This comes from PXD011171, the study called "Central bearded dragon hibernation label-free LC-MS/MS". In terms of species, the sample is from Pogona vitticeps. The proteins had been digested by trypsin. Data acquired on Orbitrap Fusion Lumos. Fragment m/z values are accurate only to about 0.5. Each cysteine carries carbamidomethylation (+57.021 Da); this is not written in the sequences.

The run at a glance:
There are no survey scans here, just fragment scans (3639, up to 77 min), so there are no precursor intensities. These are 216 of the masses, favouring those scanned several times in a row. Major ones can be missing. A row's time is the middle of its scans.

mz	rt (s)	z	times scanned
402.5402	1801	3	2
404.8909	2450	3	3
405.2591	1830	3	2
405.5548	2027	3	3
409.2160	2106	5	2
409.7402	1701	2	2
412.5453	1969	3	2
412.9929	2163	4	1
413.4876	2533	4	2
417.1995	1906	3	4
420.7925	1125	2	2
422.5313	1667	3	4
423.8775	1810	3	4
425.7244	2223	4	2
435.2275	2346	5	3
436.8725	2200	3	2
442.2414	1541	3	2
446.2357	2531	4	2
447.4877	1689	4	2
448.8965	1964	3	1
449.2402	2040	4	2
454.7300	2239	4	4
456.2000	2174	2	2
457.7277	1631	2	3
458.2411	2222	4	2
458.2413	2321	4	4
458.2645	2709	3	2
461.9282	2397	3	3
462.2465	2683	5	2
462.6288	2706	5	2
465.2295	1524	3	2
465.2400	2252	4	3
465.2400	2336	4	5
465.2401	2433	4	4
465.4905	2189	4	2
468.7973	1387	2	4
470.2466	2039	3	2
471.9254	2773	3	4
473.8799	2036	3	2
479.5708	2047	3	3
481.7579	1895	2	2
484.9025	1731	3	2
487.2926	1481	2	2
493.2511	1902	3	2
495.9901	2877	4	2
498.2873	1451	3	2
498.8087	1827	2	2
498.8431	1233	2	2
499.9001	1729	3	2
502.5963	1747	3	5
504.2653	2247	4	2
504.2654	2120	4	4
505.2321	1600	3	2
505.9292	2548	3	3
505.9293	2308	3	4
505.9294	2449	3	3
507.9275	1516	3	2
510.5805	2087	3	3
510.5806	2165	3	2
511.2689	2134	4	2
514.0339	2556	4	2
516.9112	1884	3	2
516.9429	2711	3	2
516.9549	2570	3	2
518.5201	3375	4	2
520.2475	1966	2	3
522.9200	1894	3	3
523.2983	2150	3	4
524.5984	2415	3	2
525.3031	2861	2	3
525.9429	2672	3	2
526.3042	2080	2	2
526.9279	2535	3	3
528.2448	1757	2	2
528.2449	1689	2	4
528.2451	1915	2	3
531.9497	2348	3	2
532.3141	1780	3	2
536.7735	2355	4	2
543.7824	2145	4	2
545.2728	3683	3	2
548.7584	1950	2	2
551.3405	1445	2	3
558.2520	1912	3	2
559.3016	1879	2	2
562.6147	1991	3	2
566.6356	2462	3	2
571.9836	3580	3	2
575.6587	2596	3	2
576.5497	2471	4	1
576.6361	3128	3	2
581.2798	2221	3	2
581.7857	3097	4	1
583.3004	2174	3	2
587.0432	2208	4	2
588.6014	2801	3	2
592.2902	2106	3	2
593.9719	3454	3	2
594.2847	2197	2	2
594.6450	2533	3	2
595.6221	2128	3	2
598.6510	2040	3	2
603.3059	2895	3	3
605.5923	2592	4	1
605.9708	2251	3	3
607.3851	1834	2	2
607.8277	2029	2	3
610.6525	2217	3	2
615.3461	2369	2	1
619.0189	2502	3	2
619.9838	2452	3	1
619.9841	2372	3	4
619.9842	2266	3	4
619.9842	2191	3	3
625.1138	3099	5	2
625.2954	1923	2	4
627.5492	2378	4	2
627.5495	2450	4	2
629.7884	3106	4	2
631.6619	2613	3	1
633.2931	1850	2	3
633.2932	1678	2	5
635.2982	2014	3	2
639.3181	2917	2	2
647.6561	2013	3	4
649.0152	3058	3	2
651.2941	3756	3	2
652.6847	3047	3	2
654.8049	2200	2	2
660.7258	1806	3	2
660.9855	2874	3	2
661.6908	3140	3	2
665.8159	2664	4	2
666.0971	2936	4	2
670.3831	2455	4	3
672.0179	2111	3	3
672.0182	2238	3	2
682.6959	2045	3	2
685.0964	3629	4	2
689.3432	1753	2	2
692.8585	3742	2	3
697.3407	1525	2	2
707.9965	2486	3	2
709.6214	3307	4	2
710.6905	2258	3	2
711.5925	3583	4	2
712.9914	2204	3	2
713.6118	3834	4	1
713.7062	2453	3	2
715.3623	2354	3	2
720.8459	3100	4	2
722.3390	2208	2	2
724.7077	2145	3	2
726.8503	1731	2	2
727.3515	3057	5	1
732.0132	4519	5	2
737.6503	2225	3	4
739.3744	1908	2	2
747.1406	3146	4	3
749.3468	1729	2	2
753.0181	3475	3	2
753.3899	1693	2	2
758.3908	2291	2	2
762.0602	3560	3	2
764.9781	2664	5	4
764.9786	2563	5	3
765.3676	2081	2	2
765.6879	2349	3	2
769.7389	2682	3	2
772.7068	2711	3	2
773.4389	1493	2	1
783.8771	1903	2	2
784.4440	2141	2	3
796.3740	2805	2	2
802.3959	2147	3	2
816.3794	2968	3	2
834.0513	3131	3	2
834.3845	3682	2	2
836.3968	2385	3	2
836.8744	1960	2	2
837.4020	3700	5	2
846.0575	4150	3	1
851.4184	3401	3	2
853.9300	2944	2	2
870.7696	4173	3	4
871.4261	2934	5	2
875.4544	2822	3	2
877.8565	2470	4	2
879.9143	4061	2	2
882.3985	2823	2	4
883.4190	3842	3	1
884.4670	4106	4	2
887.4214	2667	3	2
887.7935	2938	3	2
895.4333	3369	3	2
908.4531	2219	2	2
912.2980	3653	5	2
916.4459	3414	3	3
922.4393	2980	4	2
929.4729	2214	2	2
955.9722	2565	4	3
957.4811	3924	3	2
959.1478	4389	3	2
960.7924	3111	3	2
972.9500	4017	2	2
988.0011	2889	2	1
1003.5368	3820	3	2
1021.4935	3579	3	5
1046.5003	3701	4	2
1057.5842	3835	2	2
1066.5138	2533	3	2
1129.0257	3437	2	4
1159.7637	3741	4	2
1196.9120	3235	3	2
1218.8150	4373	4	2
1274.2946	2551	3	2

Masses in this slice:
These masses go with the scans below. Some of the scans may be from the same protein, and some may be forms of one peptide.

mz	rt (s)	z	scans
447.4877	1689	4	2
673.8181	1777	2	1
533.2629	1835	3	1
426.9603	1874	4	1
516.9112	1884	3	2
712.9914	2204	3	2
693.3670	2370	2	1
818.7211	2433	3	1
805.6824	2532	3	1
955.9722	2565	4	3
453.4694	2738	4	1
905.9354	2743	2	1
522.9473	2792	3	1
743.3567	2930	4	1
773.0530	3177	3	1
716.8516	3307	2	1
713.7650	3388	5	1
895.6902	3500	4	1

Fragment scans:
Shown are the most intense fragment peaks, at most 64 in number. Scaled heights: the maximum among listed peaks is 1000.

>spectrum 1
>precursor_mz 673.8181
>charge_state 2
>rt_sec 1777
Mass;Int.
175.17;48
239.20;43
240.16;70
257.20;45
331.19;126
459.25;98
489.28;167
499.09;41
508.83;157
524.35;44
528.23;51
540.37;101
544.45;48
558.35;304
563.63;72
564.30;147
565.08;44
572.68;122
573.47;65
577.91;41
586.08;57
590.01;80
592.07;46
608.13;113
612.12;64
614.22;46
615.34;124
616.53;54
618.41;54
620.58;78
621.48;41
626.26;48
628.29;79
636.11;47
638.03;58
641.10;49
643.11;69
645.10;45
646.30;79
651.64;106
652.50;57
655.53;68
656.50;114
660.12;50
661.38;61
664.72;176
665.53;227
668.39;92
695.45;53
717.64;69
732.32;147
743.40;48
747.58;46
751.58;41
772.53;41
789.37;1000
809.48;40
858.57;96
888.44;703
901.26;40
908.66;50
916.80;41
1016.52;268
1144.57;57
Peptide candidates:
#1 MAQKVGGADGCPR (99%)
Assigned peaks:
331.19 b3
459.25 b4
489.28 y4
508.83 y10^2
540.37 b5-18
558.35 b5
572.68 y11^2
615.34 b6
616.53 b6 M+1
664.72 parent-18^2
732.32 y7
743.40 b8
789.37 y8
858.57 b9
888.44 y9
1016.52 y10

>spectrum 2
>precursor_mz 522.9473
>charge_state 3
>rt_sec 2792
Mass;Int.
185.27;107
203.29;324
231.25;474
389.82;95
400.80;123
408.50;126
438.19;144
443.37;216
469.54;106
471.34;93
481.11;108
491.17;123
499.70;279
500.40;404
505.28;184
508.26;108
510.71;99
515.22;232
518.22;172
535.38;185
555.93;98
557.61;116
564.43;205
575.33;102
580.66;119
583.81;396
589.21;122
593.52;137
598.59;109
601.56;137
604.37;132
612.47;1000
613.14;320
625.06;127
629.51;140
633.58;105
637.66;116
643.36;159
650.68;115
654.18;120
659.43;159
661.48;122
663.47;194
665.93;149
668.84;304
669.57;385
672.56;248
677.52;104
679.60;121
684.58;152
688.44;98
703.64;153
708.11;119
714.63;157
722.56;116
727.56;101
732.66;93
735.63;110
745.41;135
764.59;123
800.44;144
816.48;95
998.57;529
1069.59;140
Peptide candidates:
#1 TEIGPAPTHVGVNFK (99%)
Assigned peaks:
203.29 a2
231.25 b2
400.80 y7^2
535.38 y10^2
564.43 y5
580.66 b12^2
583.81 y11^2
612.47 y12^2
637.66 b13^2
663.47 y6
668.84 y13^2
800.44 y7
998.57 y9
1069.59 y10

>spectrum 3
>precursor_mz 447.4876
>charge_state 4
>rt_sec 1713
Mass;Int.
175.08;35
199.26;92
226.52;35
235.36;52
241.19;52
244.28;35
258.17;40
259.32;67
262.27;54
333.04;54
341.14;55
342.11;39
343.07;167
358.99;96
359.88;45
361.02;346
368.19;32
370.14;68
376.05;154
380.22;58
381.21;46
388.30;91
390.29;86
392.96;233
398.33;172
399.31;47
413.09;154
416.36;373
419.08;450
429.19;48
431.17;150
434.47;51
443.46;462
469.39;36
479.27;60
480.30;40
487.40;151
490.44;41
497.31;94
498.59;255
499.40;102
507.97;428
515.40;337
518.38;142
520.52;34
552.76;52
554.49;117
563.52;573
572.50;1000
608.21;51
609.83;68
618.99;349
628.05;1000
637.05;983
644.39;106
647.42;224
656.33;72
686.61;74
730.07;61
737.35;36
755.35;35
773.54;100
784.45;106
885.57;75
Peptide candidates:
#1 AVSGTAEAAAASPSEARLK (95%)
Assigned peaks:
258.17 b3
388.30 a5
398.33 b5-18 or y3-18
416.36 y3 or b5
443.46 parent-18^4
487.40 y4 or b6
515.40 y10^2

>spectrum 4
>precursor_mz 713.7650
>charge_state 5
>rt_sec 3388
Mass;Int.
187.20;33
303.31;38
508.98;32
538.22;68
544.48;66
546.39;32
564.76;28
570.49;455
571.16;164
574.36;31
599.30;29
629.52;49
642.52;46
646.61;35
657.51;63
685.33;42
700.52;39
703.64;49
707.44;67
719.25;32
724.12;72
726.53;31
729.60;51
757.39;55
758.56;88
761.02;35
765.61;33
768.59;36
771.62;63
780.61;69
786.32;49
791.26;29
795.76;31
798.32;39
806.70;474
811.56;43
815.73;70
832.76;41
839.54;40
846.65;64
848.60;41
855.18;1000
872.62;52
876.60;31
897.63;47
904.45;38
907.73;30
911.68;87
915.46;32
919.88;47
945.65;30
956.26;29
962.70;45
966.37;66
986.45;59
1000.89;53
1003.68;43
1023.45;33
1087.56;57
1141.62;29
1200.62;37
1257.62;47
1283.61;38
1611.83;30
Peptide candidates:
#1 ATKSPDEGAETPVYLALLPPGAEGPHGQYVSEKR (90%)
Assigned peaks:
303.31 y2
629.52 y11^2
786.32 b8
806.70 y15^2
855.18 y16^2
872.62 b17^2
911.68 y17^2
966.37 y8
986.45 b10
1003.68 y19^2
1087.56 b11
1141.62 y21^2
1200.62 y10
1257.62 y11
1283.61 b13
1611.83 y15

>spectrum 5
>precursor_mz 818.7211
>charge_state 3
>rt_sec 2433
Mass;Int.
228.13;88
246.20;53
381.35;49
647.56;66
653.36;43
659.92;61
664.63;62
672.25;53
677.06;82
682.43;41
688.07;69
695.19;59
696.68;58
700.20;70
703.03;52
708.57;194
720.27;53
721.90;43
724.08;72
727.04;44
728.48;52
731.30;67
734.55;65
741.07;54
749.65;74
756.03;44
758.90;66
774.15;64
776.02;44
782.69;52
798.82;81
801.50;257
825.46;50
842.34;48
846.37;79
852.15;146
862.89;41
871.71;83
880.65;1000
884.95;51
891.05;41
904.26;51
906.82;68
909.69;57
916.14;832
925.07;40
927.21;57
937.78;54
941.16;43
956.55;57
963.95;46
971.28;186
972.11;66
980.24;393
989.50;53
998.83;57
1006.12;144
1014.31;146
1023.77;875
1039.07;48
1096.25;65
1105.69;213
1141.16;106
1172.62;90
Peptide candidates:
#1 SSAYSQAGTGESRPQTPLSEASSR (99%)
Assigned peaks:
228.13 b3-18
246.20 b3
695.19 b7
708.57 y13^2
801.50 y15^2
846.37 y8
852.15 y16^2
871.71 y17-18^2
880.65 y17^2
916.14 y18^2
971.28 y19-18^2
980.24 y19^2
1023.77 y20^2
1172.62 y11

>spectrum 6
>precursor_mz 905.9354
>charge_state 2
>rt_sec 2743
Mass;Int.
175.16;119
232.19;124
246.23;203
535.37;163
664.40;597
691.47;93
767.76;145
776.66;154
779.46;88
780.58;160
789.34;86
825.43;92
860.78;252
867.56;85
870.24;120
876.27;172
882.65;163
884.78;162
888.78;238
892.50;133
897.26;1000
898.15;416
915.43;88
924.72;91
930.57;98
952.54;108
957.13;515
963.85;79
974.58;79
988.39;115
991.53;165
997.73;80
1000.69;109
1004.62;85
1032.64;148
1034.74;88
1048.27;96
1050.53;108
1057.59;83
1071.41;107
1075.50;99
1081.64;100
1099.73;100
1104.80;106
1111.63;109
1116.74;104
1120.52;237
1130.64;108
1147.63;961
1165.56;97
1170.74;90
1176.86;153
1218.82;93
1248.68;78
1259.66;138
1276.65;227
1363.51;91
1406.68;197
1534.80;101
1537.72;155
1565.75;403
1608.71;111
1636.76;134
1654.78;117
Peptide candidates:
#1 CVKFREVLDECEAR (99%)
Assigned peaks:
175.16 y1
232.19 a2
246.23 y2
535.37 b4 or y4
664.40 y5
691.47 b5
776.66 y12^2
779.46 y6
892.50 y7
897.26 parent-18^2
974.58 y8-17
991.53 y8
1004.62 a8
1032.64 b8
1120.52 y9
1130.64 b9-17
1147.63 b9
1248.68 a10
1259.66 b10-17 or y10-17
1276.65 y10 or b10
1406.68 y11-17
1534.80 y12-17
1565.75 b12
1636.76 b13

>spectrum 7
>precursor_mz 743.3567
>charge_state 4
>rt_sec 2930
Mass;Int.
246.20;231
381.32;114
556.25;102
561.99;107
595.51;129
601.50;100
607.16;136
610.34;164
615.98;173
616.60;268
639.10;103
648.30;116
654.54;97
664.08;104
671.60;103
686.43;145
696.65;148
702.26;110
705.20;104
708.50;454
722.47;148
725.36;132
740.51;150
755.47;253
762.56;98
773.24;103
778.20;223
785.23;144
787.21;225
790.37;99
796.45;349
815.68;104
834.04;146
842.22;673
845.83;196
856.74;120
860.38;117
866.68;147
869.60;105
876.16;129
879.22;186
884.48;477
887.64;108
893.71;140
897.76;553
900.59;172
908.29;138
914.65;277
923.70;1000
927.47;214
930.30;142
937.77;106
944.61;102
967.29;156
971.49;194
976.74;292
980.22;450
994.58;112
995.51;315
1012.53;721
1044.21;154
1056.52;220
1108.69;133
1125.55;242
Peptide candidates:
#1 CLEGAGHKYKPTPENYLQECTLYAK (99%)
Assigned peaks:
246.20 a2
381.32 y3
595.51 y5
725.36 b7
755.47 y6
785.23 b14^2
842.22 b15^2
884.48 y7
923.70 b16^2
937.77 y24^3
980.22 b17^2
995.51 y8-17
1012.53 y8
1044.21 b18^2
1108.69 b19^2
1125.55 y9

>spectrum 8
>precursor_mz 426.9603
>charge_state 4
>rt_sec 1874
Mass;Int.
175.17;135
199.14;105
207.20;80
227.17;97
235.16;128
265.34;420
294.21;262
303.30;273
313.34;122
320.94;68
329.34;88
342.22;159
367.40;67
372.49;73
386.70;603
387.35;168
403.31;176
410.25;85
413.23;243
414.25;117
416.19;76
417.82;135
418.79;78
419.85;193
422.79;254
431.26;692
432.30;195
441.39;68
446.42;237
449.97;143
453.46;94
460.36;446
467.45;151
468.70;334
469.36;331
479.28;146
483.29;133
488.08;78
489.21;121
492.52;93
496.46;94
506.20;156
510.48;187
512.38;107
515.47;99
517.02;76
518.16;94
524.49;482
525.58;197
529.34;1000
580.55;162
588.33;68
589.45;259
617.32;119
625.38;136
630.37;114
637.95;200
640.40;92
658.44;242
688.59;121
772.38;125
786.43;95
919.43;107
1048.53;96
Peptide candidates:
#1 RHHPEDFQEPEKR (99%)
Assigned peaks:
175.17 y1
265.34 y4^2
294.21 b2
303.30 y2
329.34 b5^2
386.70 b6^2
403.31 a3
413.23 b3-18
422.79 parent-18^4
431.26 b3
432.30 y3
460.36 b7^2
467.45 y7^2
468.70 b11^3
517.02 y12^3
524.49 b8^2
529.34 y4
589.45 y9^2
637.95 y10^2
640.40 y5-18 or b5-17
658.44 y5
772.38 b6
786.43 y6
919.43 b7
1048.53 y8

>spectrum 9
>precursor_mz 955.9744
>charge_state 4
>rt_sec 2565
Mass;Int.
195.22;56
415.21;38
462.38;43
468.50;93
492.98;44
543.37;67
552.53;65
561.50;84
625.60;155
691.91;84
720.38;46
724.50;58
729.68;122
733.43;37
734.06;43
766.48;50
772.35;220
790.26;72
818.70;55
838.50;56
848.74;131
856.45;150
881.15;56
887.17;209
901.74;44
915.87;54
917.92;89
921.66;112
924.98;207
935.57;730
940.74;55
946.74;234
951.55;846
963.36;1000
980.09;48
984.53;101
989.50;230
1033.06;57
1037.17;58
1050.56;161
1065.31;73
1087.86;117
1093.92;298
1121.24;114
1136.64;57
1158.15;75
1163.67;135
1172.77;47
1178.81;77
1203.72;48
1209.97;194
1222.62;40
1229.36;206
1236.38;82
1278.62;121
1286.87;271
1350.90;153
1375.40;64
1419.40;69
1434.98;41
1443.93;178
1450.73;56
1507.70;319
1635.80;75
Peptide candidates: none found

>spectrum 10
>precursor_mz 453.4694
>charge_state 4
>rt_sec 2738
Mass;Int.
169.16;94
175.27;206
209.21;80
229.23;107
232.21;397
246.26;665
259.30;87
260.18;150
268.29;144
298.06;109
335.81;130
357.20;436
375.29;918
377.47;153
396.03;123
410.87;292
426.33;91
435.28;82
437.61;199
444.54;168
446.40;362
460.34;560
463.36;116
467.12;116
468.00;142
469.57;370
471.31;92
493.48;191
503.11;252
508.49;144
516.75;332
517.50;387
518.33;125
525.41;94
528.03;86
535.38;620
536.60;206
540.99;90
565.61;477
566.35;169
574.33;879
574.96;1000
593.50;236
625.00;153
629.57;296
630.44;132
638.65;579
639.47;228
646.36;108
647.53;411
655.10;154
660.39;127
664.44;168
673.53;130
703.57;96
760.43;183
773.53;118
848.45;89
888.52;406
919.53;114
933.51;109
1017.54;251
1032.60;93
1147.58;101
The same neutral mass as scan 6, at another charge and at about the same time. The peaks in common include that scan's b8, b9, y1, y2 and y5.
Peptide candidates:
#1 CVKFREVLDECEAR (99%)
Assigned peaks:
175.27 y1
229.23 y2-17
232.21 a2
246.26 y2
260.18 b2
268.29 b4^2 or y4^2
375.29 y3
410.87 b6^2
426.33 y10^3 or b10^3
460.34 b7^2
516.75 b8^2
535.38 b4 or y4
565.61 b9-18^2
574.33 b9^2
638.65 y10^2 or b10^2
646.36 y5-18
664.44 y5
673.53 b5-18
703.57 y11-18^2
919.53 b7
1032.60 b8
1147.58 b9

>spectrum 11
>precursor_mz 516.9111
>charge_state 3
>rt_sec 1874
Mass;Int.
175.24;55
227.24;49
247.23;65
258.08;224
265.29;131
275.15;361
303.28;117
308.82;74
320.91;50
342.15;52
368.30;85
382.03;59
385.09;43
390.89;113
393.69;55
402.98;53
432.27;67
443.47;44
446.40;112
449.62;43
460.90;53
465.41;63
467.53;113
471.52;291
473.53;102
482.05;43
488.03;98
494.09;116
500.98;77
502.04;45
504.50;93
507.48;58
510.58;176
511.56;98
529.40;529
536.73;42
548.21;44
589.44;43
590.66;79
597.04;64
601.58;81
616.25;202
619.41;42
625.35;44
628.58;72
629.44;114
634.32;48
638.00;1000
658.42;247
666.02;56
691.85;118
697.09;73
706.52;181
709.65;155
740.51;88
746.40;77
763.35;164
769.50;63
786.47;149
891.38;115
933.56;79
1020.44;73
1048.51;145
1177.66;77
Against scan 8, the neutral mass is about 156.10 Da lighter. Recurring here: that scan's y4, y4^2, y5, y6, y7^2, y8, y9^2 and y10^2. Moved by the same mass, divided by the ion's charge: scan 8's b3 to 275.15 (b2 here), b6 to 616.25 (b5 here), b6^2 to 308.82 (b5^2 here), b7 to 763.35 (b6 here), b8^2 to 446.40 (b7^2 here).
Peptide candidates:
#1 HHPEDFQEPEKR (99%)
Assigned peaks:
175.24 y1
247.23 a2
265.29 y4^2
275.15 b2
303.28 y2
308.82 b5^2
393.69 y6^2
432.27 y3
446.40 b7^2
467.53 y7^2
471.52 y11^3
529.40 y4
589.44 y9^2
616.25 b5
638.00 y10^2
658.42 y5
706.52 y11^2
763.35 b6
786.47 y6
891.38 b7
933.56 y7
1020.44 b8
1048.51 y8
1177.66 y9

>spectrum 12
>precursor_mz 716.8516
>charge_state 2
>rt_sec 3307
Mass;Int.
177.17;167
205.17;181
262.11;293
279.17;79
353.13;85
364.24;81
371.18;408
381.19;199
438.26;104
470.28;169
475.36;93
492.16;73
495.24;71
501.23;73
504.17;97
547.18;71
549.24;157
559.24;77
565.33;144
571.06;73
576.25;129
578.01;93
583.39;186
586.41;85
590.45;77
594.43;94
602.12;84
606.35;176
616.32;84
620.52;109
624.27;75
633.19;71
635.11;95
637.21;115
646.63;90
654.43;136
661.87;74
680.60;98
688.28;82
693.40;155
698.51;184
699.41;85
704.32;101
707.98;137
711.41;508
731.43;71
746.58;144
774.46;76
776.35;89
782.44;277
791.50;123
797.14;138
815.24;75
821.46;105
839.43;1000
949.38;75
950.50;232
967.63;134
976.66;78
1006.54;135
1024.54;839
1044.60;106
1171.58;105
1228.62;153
Peptide candidates:
#1 GFGFGQGAGALVHSQ (99%)
Assigned peaks:
177.17 a2
205.17 b2
262.11 b3
371.18 y3
381.19 a4
438.26 a5
470.28 y4
565.33 y5-18
576.25 b6-18
583.39 y5
586.41 y12^2
594.43 b6
633.19 b7-18
654.43 y6
688.28 y14^2
693.40 y7-18
704.32 b8-18
707.98 parent-18^2
711.41 y7
782.44 y8
821.46 y9-18
839.43 y9
949.38 y10-18
950.50 y10-17
967.63 y10
1006.54 y11-18
1024.54 y11
1044.60 b12-18
1171.58 y12
1228.62 y13

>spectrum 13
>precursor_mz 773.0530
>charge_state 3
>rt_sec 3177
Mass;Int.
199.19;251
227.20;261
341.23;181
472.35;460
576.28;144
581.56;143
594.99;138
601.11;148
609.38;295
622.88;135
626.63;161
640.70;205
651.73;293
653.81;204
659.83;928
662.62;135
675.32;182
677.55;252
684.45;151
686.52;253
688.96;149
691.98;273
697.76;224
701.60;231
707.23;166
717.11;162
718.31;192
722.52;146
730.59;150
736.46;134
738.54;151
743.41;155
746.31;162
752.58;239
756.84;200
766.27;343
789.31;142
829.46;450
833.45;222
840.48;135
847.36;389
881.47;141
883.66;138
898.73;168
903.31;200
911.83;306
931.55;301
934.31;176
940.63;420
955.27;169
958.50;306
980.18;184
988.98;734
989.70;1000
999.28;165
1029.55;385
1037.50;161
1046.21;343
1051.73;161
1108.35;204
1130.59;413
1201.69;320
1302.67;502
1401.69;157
Peptide candidates:
#1 LLNPGEYEVTATAEGYHPVTR (99%)
Assigned peaks:
199.19 a2
227.20 b2
341.23 b3
472.35 y4
609.38 y5
651.73 y12^2
659.83 y18^3
697.76 y19^3
701.60 y13^2
766.27 y14^2
829.46 y7
847.36 y15^2
911.83 y16^2
940.63 y17^2
958.50 y8
980.18 y18-18^2
988.98 y18^2
1029.55 y9
1046.21 y19^2
1130.59 y10
1201.69 y11
1302.67 y12
1401.69 y13

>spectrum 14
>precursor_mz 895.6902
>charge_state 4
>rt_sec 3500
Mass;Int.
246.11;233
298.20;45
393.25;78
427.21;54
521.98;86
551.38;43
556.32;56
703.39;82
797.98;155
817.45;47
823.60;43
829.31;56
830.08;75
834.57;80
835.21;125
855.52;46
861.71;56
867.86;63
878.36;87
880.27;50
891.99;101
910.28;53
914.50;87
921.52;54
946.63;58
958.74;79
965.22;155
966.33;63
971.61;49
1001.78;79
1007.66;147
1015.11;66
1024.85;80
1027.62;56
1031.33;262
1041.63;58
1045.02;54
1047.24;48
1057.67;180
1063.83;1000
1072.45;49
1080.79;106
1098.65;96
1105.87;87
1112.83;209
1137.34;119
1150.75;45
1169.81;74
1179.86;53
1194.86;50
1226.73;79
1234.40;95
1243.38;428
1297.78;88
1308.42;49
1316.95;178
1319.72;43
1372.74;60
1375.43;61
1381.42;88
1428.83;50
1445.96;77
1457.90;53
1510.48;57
Peptide candidates: no reliable match

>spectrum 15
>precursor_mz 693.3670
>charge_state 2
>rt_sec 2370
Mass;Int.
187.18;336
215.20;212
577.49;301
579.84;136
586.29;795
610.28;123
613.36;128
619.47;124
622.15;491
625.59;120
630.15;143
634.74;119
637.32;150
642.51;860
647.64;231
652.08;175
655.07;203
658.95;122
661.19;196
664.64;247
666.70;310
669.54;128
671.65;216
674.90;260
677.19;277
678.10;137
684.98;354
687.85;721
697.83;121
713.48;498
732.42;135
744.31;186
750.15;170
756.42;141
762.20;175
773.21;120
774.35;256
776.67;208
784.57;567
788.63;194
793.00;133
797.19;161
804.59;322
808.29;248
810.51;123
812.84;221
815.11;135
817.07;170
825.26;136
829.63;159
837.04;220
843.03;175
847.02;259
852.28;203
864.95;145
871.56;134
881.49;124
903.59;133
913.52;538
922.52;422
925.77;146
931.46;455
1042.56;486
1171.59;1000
Peptide candidates:
#1 TIEEEAAPEIKR (99%)
Assigned peaks:
187.18 a2
215.20 b2
586.29 y10^2
642.51 y5
713.48 y6
744.31 b7
784.57 y7
913.52 y8
1042.56 y9
1171.59 y10

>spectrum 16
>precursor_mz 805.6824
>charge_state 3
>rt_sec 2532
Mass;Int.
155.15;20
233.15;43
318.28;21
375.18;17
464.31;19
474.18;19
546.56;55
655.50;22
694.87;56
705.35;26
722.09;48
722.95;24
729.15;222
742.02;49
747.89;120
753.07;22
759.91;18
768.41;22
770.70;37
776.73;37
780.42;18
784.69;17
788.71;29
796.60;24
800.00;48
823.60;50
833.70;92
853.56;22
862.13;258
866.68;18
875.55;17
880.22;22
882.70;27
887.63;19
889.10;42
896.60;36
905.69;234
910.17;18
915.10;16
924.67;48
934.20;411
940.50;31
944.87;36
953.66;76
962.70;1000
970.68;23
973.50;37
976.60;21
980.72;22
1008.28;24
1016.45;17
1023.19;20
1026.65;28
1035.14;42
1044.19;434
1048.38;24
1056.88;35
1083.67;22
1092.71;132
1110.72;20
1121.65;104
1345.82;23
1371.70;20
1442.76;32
Peptide candidates:
#1 SSGPYGGSGGGYGGSGSGSSYGGGRRF (90%)
Assigned peaks:
694.87 y15^2
729.15 y24^3
747.89 y25^3
833.70 y18^2
862.13 y19^2
905.69 y20^2
934.20 y21^2
962.70 y22^2
1044.19 y23^2
1092.71 y24^2

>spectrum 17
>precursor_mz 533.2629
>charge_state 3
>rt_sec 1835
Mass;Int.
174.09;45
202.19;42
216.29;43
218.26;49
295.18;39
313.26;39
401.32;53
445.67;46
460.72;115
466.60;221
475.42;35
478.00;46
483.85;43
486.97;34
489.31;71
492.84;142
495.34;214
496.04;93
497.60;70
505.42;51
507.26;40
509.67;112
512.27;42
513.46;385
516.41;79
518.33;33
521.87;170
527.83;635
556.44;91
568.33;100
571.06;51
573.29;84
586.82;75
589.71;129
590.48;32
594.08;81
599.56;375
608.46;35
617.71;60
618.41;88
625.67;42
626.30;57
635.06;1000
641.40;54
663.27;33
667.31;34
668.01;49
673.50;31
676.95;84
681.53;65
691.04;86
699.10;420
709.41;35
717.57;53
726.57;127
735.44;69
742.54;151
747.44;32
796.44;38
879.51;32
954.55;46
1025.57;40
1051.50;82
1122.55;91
Peptide candidates:
#1 NSKAGDAGTYRCVAK (99%)
Assigned peaks:
174.09 a2
202.19 b2
218.26 y2
401.32 b4
466.60 y13^3
478.00 y8^2
495.34 y14^3
513.46 y9^2
571.06 y10^2
573.29 b6
599.56 y11^2
635.06 y12^2
641.40 b12^2
691.04 b13^2
699.10 y13^2
726.57 b14^2
742.54 y14^2
796.44 y6
954.55 y8
1025.57 y9
1122.55 y10-18

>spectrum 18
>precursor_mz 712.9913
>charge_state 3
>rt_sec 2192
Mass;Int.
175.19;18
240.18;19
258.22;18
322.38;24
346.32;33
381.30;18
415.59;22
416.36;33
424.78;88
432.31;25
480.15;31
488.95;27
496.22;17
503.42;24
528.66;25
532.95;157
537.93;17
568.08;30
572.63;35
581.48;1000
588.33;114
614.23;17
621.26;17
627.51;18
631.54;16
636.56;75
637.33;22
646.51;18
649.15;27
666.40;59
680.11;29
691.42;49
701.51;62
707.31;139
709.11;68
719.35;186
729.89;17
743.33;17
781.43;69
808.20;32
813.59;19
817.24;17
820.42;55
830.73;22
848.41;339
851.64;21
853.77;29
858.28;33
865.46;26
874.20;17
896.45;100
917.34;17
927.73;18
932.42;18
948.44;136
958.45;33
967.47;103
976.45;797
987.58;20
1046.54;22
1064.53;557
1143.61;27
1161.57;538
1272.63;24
Peptide candidates:
#1 SRENTMEQPPADDYAKER (99%)
Assigned peaks:
175.19 y1
424.78 b7^2
432.31 y3
488.95 b8^2
503.42 y4
532.95 y9^2
581.48 y10^2
588.33 b5
666.40 y5
707.31 parent-18^3
719.35 b6
781.43 y6
820.42 a7
848.41 b7
896.45 y7
948.44 a8
958.45 b8-18
967.47 y8
976.45 b8
1046.54 y9-18
1064.53 y9
1143.61 y10-18
1161.57 y10
1272.63 y11-17

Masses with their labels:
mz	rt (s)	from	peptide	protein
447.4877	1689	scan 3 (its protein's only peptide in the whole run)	AVSGTAEAAAASPSEARLK	CYP27A1 (rests on one peptide)
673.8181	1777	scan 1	MAQKVGGADGCPR	CSRP1
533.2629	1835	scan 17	NSKAGDAGTYRCVAK	SPEG
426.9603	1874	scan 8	RHHPEDFQEPEKR	NDUFC2
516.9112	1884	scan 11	HHPEDFQEPEKR	NDUFC2
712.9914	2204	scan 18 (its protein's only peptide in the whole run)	SRENTMEQPPADDYAKER	DARS1 (rests on one peptide)
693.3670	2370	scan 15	TIEEEAAPEIKR	CACNA1S
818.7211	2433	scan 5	SSAYSQAGTGESRPQTPLSEASSR	SPEG
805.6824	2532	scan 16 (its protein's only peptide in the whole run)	SSGPYGGSGGGYGGSGSGSSYGGGRRF	HNRNPA1 (rests on one peptide)
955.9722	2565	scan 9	unknown	-
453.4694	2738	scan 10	CVKFREVLDECEAR	UQCRH
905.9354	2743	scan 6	CVKFREVLDECEAR	UQCRH
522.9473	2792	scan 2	TEIGPAPTHVGVNFK	SPEG
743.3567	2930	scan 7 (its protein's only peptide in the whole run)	CLEGAGHKYKPTPENYLQECTLYAK	Riboflavin-binding protein-like isoform X1 (A0A6J0SRK7) (rests on one peptide)
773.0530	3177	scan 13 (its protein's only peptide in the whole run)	LLNPGEYEVTATAEGYHPVTR	CPXM1 (rests on one peptide)
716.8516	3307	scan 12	GFGFGQGAGALVHSQ	CSRP1
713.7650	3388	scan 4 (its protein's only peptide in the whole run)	ATKSPDEGAETPVYLALLPPGAEGPHGQYVSEKR	carbonyl reductase (NADPH) (A0A6J0TFR2) (rests on one peptide)
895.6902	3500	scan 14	unknown	-

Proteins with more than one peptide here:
- Scans 1 and 12: 2 peptides of Cysteine and glycine-rich protein 1 (CSRP1, A0A6J0STL3). These scans cover residues 109-121 and 179-193 of its 193 residues.
- Scans 2, 5 and 17: 3 peptides of Striated muscle preferentially expressed protein kinase isoform X1 (SPEG, A0A6J0TNS4). These scans cover residues 117-131, 383-406 and 914-928 of its 3478 residues.
- Scans 8 and 11: 2 peptides of NADH dehydrogenase [ubiquinone] 1 subunit C2 (NDUFC2, A0A6J0V4Y8). These scans cover residues 88-100 of its 113 residues.